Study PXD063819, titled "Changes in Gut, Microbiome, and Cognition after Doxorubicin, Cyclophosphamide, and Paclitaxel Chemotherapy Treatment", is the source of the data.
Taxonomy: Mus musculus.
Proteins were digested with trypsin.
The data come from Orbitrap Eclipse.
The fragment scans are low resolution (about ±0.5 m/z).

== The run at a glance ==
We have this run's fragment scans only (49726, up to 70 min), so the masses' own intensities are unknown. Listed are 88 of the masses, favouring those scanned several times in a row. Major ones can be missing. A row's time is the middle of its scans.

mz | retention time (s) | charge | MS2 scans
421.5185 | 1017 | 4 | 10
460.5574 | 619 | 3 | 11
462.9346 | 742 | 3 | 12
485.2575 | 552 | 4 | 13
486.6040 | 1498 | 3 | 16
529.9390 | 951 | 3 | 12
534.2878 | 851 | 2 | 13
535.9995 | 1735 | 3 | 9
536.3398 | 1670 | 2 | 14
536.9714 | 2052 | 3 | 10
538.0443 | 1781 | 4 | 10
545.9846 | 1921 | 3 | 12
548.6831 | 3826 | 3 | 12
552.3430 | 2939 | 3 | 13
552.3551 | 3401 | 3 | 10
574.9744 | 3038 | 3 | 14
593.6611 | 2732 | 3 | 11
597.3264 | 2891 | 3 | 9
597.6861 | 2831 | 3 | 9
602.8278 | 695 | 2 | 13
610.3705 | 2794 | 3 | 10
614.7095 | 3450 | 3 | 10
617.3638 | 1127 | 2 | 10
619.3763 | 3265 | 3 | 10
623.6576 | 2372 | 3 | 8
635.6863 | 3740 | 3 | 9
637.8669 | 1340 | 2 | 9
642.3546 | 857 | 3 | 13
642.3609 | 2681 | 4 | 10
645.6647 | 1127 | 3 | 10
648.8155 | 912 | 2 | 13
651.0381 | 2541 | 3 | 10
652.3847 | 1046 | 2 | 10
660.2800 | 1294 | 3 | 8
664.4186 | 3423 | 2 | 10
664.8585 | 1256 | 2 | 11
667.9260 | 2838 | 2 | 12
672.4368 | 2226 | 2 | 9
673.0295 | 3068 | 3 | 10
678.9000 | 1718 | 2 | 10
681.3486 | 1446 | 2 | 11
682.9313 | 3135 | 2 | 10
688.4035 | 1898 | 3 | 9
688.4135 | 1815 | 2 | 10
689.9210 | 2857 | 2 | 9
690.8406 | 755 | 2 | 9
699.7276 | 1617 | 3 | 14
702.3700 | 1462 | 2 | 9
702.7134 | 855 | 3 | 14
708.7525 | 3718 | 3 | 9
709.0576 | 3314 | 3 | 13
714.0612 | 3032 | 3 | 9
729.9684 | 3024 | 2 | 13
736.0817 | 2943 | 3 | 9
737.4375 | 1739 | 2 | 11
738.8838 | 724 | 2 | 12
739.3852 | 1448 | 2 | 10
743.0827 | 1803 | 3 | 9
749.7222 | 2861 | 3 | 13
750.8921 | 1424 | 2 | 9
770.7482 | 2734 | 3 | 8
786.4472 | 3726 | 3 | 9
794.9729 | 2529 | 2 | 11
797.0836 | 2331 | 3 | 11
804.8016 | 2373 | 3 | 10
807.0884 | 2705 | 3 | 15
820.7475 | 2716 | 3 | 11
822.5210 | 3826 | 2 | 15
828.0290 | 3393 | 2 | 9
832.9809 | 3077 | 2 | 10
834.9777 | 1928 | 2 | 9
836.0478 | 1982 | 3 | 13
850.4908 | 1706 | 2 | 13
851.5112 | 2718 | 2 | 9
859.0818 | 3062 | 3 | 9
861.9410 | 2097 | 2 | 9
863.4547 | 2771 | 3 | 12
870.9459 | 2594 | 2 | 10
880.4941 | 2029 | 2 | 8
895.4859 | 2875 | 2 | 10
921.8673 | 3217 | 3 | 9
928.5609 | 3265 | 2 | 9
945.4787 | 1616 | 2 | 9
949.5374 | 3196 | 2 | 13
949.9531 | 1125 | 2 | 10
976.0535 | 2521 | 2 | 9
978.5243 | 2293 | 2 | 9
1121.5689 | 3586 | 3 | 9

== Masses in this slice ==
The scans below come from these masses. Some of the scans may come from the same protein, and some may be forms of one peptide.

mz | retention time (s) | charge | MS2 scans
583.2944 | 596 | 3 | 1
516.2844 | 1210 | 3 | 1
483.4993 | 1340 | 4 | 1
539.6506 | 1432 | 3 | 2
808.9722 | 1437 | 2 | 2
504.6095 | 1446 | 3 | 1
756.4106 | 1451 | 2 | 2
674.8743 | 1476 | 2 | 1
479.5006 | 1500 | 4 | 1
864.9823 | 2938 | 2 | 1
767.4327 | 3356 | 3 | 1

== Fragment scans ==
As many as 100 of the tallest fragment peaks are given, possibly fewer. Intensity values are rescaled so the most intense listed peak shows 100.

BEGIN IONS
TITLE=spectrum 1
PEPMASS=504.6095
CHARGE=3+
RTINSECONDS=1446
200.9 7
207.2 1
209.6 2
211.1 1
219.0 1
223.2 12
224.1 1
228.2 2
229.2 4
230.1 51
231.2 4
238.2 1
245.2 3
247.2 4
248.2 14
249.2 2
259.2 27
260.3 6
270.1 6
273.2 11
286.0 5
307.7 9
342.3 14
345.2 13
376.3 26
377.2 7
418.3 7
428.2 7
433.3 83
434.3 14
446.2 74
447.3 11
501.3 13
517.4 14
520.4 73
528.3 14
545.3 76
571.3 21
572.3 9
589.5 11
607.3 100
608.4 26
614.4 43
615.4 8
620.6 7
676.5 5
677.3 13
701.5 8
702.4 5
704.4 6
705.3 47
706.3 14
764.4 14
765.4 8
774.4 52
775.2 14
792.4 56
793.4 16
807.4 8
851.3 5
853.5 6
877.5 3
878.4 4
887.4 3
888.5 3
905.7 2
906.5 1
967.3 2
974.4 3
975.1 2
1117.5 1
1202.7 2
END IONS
Sequence: [+229.1629]-DTVC[+57.0215]SLSSGK[+229.1629]
Confidence: 99%
Peaks accounted for: y4 607.3, y2 433.3, b3 545.3, b2 446.2, y3 520.4, b5 792.4, b5-H2O 774.4, b4 705.3, y1 376.3, y4 iso1 608.4, b5 iso1 793.4, y2 iso1 434.3, b4 iso1 706.3, b3-NH3 528.3, a3 517.4, b5-H2O iso1 775.2, a4 677.3, b1 345.2, b2 iso1 447.3, b3^2 273.2, y6 807.4, y1 iso1 377.2, b2-H2O 428.2, a2 418.3, b6-H2O 887.4, b7-H2O 974.4

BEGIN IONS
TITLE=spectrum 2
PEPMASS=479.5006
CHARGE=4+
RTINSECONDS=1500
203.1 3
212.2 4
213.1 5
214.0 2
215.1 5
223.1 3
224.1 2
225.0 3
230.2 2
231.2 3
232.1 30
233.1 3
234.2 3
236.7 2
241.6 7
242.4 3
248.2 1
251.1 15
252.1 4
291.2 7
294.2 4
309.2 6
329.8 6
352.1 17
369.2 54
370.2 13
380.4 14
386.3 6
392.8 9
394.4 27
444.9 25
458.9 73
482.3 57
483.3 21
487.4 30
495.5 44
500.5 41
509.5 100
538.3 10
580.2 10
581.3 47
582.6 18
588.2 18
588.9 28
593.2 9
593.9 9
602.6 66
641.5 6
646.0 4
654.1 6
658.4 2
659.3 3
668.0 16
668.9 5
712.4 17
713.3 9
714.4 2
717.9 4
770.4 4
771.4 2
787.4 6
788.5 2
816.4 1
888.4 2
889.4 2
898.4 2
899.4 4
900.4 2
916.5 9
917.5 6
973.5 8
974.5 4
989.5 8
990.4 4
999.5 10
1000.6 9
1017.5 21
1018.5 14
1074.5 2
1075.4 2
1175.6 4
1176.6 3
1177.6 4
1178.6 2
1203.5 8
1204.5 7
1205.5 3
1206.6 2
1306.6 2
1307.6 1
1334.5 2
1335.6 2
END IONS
Sequence: [+229.1629]-RNSAEETWMVIHGR
Confidence: 99%
Peaks accounted for: b7^2 509.5, b6^2 458.9, b8^2 602.6, y4 482.3, y3 369.2, y5 581.3, y8^2 500.5, y2 232.1, b5^2 394.4, b7 1017.5, y6 712.4, y3-NH3 352.1, b9^2 668.0, b2^2 251.1, b7 iso1 1018.5, y3 iso1 370.2, y8 999.5, b8-H2O^2 593.2, y6 iso1 713.3, b6 916.5, b8 1203.5, y5^2 291.2, b8 iso1 1204.5, b5 787.4, b4^2 329.8, b6 iso1 917.5, b1 386.3, y2-NH3 215.1, b5-NH3 770.4, b6-NH3 899.4, b3^2 294.2, b4 658.4, b5 iso1 788.5, b6-NH3 iso1 900.4, a6 888.4, b9 1334.5, b9 iso1 1335.6, b5-NH3 iso1 771.4

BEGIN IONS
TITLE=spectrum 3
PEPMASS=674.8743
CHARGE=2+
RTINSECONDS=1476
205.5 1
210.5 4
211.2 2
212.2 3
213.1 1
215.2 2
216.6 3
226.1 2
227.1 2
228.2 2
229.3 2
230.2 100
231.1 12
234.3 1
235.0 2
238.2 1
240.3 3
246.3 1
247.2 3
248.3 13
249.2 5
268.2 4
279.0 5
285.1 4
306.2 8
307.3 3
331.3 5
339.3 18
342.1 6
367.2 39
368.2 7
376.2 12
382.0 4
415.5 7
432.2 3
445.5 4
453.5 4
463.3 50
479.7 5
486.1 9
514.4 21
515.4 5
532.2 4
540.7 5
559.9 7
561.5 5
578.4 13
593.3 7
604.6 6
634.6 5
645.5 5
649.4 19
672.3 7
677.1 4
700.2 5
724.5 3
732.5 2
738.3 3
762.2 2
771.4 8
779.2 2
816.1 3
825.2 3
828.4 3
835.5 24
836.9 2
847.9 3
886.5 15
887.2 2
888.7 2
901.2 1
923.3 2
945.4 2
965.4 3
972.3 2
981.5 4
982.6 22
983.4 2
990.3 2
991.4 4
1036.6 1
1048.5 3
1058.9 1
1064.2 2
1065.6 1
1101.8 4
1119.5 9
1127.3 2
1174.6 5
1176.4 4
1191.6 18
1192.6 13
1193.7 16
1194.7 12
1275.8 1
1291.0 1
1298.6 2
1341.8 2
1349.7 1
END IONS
Sequence: [+229.1629]-HFWADSK[+229.1629]
Confidence: 99%
Peaks accounted for: y2 463.3, b1 367.2, y5 835.5, y6 982.6, b2 514.4, y4 649.4, a1 339.3, b5 886.5, y3 578.4, y1 376.2, b4 771.4, b1 iso1 368.2, b2 iso1 515.4, y6-NH3 965.4

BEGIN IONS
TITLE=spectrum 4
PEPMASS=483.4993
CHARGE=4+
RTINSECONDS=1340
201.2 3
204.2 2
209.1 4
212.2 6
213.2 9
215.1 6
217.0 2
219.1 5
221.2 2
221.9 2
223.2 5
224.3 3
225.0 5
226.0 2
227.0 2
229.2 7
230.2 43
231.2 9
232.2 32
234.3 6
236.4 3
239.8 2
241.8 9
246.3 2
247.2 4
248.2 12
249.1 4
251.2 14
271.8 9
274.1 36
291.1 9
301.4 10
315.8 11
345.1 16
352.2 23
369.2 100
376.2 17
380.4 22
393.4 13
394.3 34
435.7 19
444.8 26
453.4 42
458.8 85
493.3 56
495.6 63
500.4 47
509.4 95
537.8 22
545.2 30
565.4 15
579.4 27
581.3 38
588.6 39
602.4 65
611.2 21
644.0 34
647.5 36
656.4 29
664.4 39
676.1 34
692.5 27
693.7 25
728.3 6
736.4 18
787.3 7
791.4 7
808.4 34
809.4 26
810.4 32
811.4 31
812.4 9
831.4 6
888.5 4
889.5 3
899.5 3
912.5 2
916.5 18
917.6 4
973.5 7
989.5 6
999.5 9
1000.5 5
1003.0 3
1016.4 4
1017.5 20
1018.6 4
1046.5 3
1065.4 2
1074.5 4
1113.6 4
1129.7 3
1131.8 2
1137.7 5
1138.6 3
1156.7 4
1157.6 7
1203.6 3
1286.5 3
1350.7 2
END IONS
Relative to scan 2, this peptide measures about 15.99 Da heavier. Recurring here: scan 2's b7, b7^2, b8, b8^2, y2, y3, y5 and y5^2. Shifted by that mass, divided by the ion's charge: that scan's b9 to 1350.7, b9^2 to 676.1, y6 to 728.3.
Sequence: [+229.1629]-RNSAEETWM[+15.9949]VIHGR
Confidence: 99%
Peaks accounted for: y3 369.2, b7^2 509.4, b6^2 458.8, b8^2 602.4, b2 or b7-H2O^2 500.4, y5 581.3, b5^2 394.3, b9^2 676.1, y2 232.2, y3-NH3 352.2, b7 1017.5, b6 916.5, b2^2 251.2, y5^2 291.1, y4^2 or b2-H2O^2 241.8, b7-H2O 999.5, b5 787.3, y6 728.3, b7-H2O iso1 1000.5, b6 iso1 917.6, b7 iso1 1018.6, b8 1203.6, b6-NH3 899.5, b9 1350.7

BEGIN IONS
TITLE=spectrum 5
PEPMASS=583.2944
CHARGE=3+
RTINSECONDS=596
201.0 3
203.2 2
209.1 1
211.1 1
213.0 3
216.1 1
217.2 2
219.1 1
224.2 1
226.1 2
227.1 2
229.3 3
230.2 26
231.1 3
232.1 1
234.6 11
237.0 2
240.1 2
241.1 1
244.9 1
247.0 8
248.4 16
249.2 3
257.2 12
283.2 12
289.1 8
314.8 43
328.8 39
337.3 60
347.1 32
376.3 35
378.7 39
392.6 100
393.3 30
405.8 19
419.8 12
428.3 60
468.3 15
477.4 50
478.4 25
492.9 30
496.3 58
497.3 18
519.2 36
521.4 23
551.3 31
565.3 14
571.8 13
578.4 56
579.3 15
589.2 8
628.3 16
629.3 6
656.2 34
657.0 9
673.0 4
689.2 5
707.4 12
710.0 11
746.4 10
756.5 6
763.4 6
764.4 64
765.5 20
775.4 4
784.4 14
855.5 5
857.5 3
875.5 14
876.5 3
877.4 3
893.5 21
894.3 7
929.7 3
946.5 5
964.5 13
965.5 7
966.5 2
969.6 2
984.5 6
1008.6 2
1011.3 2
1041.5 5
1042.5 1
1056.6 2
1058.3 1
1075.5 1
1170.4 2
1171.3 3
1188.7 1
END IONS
Sequence: [+229.1629]-EHC[+57.0215]QAEGETTK[+229.1629]
Confidence: 99%
Peaks accounted for: b4^2 392.6, y5 764.4, b5^2 428.3, b2 496.3, y3 578.4, y2 477.4, b3^2 328.8, y1 376.3, b3 656.2, b6^2 492.9, b7^2 521.4, y6 893.5, y5 iso1 765.5, b2 iso1 497.3, a3 628.3, y3 iso1 579.3, a2 468.3, b4 784.4, y6-H2O 875.5, y7 964.5, y4 707.4, y6 iso1 894.3, y7 iso1 965.5, b6 984.5, b5 855.5, y7-H2O 946.5, b7 1041.5, b8 1170.4, b7 iso1 1042.5

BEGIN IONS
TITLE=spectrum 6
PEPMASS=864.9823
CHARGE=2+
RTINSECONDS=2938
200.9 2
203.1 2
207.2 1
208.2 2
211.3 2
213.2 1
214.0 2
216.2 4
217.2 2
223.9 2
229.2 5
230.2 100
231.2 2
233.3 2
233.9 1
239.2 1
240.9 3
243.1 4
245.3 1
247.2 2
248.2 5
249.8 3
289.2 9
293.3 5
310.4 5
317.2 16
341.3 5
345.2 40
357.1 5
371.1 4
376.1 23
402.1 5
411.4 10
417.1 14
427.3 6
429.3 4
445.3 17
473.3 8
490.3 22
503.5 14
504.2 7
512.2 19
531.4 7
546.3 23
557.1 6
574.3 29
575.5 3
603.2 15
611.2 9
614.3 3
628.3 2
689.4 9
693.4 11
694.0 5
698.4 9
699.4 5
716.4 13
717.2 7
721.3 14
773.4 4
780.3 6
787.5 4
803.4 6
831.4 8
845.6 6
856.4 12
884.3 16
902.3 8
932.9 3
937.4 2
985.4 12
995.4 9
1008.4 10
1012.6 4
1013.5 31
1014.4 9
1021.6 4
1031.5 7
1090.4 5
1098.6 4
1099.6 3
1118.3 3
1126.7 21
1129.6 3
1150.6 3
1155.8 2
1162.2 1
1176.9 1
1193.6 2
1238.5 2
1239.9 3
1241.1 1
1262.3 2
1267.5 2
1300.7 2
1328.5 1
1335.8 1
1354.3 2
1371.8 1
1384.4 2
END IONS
Sequence: [+229.1629]-SQEFYELLNK[+229.1629]
Confidence: 99%
Peaks accounted for: b6 1013.5, b3 574.3, a3 546.3, y1 376.1, y2 490.3, b7 1126.7, b2 445.3, b1 317.2, b5 884.3, y3 603.2, b4 721.3, a2 417.1, y4 716.4, a6 985.4, a4 693.4, y6 1008.4, b6 iso1 1014.4, y4-H2O 698.4, b6-H2O 995.4, a1 289.2, y2-NH3 473.3, y4 iso1 717.2, b2-H2O 427.3, y5 845.6, b3-NH3 557.1, a7 1098.6, y8-NH3 1267.5

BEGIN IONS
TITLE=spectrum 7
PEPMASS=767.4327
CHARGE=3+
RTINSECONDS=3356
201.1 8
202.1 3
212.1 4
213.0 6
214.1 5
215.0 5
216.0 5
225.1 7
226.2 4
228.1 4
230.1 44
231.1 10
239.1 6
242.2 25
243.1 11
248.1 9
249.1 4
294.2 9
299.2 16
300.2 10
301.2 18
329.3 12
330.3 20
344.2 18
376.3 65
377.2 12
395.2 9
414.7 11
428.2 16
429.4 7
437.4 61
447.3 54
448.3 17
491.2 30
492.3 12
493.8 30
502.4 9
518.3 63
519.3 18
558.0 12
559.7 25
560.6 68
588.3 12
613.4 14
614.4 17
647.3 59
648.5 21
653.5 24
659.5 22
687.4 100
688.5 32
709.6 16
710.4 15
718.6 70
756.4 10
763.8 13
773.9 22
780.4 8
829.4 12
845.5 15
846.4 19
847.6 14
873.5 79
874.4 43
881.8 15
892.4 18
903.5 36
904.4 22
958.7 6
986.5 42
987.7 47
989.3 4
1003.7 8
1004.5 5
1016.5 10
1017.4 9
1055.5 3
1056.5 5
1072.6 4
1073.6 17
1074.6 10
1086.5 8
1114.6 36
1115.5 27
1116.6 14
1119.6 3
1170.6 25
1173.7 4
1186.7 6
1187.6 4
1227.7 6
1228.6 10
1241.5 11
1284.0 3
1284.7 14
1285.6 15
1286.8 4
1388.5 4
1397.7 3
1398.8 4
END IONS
Sequence: [+229.1629]-TC[+57.0215]PVWLQLGLGQAEAAK[+229.1629]
Confidence: 99%
Peaks accounted for: b4 687.4, b5 873.5, y5 718.6, y1 376.3, y3 518.3, b5^2 437.4, y4 647.3, y2 447.3, b5 iso1 874.4, b6 986.5, b7 1114.6, y7 903.5, b4 iso1 688.5, b6^2 493.8, b2 491.2, b7 iso1 1115.5, y7 iso1 904.4, y4 iso1 648.5, y6 846.4, y3 iso1 519.3, y9 1073.6, y2 iso1 448.3, b8^2 614.4, a5 845.5, b9 1284.7, y1 iso1 377.2, b2 iso1 492.3, b3 588.3, y9 iso1 1074.6, y8 1016.5, b8 1227.7, y10 1186.7, y10 iso1 1187.6, b10 1397.7

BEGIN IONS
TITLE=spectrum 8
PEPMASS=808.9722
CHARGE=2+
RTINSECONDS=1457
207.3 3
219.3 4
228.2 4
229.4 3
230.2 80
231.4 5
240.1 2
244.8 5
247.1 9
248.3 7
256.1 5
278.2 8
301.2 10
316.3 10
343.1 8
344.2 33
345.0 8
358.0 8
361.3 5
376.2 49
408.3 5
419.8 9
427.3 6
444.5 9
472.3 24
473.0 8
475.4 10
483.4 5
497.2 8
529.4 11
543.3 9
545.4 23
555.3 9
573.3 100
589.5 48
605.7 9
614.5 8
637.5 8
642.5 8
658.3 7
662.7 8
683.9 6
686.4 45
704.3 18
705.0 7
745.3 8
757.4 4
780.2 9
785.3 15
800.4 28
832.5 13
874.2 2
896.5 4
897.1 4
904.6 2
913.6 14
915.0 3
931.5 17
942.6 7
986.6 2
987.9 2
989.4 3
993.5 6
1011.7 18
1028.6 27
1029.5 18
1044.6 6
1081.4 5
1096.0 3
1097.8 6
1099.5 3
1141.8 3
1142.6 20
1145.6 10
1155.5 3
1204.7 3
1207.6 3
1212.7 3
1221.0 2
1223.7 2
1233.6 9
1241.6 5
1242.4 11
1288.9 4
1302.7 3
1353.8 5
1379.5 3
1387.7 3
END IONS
Sequence: [+229.1629]-NQTLVQDNVK[+229.1629]
Confidence: 99%
Peaks accounted for: b3 573.3, y1 376.2, y3 589.5, b4 686.4, b1 344.2, b7 1028.6, b2 472.3, a3 545.4, b8 1142.6, b7 iso1 1029.5, y4 704.3, y6 931.5, b6 913.6, y5 832.5, a1 316.3, y8 1145.6, y2 475.4, b3-H2O 555.3, y9^2 637.5, y7 1044.6, b9 1241.6, b6-NH3 896.5, a5 757.4, b9-H2O 1223.7

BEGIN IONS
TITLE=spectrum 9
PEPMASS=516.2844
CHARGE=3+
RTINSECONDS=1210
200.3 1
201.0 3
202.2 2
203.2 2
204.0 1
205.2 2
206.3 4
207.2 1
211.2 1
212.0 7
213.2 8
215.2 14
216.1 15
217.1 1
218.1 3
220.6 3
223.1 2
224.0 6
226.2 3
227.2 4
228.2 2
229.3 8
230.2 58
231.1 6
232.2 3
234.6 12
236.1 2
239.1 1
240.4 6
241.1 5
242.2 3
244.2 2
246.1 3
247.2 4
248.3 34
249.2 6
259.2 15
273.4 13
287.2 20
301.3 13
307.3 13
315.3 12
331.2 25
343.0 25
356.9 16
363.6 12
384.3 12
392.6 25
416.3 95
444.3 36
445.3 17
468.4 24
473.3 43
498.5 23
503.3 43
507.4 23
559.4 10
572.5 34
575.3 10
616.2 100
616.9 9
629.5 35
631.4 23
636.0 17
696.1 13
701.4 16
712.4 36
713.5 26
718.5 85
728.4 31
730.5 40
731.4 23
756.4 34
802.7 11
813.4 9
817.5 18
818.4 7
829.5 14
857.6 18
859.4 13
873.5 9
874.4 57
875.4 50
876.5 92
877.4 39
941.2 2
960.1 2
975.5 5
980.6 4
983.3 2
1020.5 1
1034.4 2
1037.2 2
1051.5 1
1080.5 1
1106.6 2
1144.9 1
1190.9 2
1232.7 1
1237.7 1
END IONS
Sequence: [+229.1629]-TLQGTVSQAQER
Confidence: 99%
Peaks accounted for: a2 416.3, y6 718.5, y4 503.3, b5 730.5, b2 444.3, b4 629.5, b3 572.5, b1 331.2, b5 iso1 731.4, y5 631.4, y2-NH3 287.2, y7 817.5, y6-NH3 701.4, b6 829.5, b4^2 315.3, y7 iso1 818.4, y9 975.5

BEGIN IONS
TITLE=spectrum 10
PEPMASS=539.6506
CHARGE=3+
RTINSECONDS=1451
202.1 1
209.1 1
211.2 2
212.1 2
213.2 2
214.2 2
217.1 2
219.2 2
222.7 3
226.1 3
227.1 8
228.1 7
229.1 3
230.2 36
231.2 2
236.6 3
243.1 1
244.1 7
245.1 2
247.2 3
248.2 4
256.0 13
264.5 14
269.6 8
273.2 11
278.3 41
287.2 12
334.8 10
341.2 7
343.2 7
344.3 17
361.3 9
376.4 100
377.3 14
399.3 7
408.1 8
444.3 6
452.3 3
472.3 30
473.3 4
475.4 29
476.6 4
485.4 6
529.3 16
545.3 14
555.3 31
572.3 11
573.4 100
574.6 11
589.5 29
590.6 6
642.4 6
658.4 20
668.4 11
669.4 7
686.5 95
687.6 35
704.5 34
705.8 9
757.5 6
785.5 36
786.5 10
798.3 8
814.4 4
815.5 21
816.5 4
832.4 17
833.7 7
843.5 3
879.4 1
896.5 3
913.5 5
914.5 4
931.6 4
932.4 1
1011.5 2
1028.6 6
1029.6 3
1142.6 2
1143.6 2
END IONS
Same neutral mass as scan 8, at another charge and at about the same time. Shared peaks include scan 8's b7, b8, y1, y2, y3, y4, y5 and y6.
Sequence: [+229.1629]-NQTLVQDNVK[+229.1629]
Confidence: 99%
Peaks accounted for: y1 376.4, b3 or y8^2 573.4, b4 686.5, b5 785.5, b4 iso1 687.6, y4 704.5, b3-H2O 555.3, b2 472.3, y2 475.4, y3 589.5, y5-NH3 815.5, a4 658.4, y5 832.4, b1 344.3, y1 iso1 377.3, a3 545.3, b3^2 287.2, b4-H2O 668.4, b5 iso1 786.5, y3 iso1 590.6, b7 1028.6, a2 444.3, b6 913.5, y5-NH3 iso1 816.5, y6 931.6, b2 iso1 473.3, b7 iso1 1029.6, b8 1142.6, b8 iso1 1143.6, y6 iso1 932.4

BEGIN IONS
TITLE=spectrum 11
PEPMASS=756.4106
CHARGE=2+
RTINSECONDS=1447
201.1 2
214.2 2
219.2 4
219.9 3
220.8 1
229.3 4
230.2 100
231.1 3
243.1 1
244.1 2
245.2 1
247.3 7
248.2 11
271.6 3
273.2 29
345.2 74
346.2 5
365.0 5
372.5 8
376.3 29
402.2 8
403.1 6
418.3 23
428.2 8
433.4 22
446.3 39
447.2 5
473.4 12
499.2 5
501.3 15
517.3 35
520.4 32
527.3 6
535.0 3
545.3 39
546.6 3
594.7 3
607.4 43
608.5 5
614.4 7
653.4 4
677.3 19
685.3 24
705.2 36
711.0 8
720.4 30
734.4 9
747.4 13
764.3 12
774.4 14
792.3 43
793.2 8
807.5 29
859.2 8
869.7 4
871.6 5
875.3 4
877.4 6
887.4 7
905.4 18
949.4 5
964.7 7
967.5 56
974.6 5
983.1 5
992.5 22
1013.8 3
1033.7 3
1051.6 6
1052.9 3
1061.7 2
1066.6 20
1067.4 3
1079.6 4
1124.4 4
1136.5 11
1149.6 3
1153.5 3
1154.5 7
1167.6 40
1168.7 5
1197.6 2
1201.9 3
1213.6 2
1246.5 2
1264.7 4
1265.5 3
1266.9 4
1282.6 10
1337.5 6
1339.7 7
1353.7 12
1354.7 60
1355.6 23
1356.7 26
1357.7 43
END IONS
Same neutral mass as scan 1, in a different charge state and at about the same time. Shared peaks include scan 1's b3, b4, b5, y1, y2, y3, y4 and y6.
Sequence: [+229.1629]-DTVC[+57.0215]SLSSGK[+229.1629]
Confidence: 99%
Peaks accounted for: b1 345.2, y7 967.5, b5 792.3, y4 607.4, y9 1167.6, b2 446.3, b3 545.3, b4 705.2, a3 517.3, y3 520.4, y5 720.4, y6 807.5, y1 376.3, a2 418.3, y2 433.4, b7 992.5, y8 1066.6, a4 677.3, b6 905.4, b5-H2O 774.4, prec-H2O^2 747.4, b9 1136.5, b5 iso1 793.2, b2-H2O 428.2, b6-H2O 887.4, b3-H2O 527.3, a6 877.4, b7-H2O 974.6, b2 iso1 447.2, y9 iso1 1168.7, y4 iso1 608.5, b8 1079.6, y9-H2O 1149.6, y8 iso1 1067.4

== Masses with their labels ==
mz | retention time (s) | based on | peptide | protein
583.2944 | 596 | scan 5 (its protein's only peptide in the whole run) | [+229.1629]-EHC[+57.0215]QAEGETTK[+229.1629] | Ddx60 (rests on one peptide)
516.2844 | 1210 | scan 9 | [+229.1629]-TLQGTVSQAQER | Rabep2
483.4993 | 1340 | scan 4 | [+229.1629]-RNSAEETWM[+15.9949]VIHGR | Cyb5b
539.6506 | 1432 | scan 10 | [+229.1629]-NQTLVQDNVK[+229.1629] | Aqp1
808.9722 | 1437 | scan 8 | [+229.1629]-NQTLVQDNVK[+229.1629] | Aqp1
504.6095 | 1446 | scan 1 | [+229.1629]-DTVC[+57.0215]SLSSGK[+229.1629] | Plaa
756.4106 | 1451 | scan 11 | [+229.1629]-DTVC[+57.0215]SLSSGK[+229.1629] | Plaa
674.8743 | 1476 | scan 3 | [+229.1629]-HFWADSK[+229.1629] | Cyb5b
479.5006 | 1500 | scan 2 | [+229.1629]-RNSAEETWMVIHGR | Cyb5b
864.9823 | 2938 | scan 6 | [+229.1629]-SQEFYELLNK[+229.1629] | Iyd
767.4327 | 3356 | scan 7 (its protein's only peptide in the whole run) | [+229.1629]-TC[+57.0215]PVWLQLGLGQAEAAK[+229.1629] | Rin3 (rests on one peptide)

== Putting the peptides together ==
- Scans 2, 3 and 4: 2 peptides of Cytochrome b5 type B (Cyb5b, Q9CQX2). These scans cover residues 31-44 and 138-144 of its 146 residues.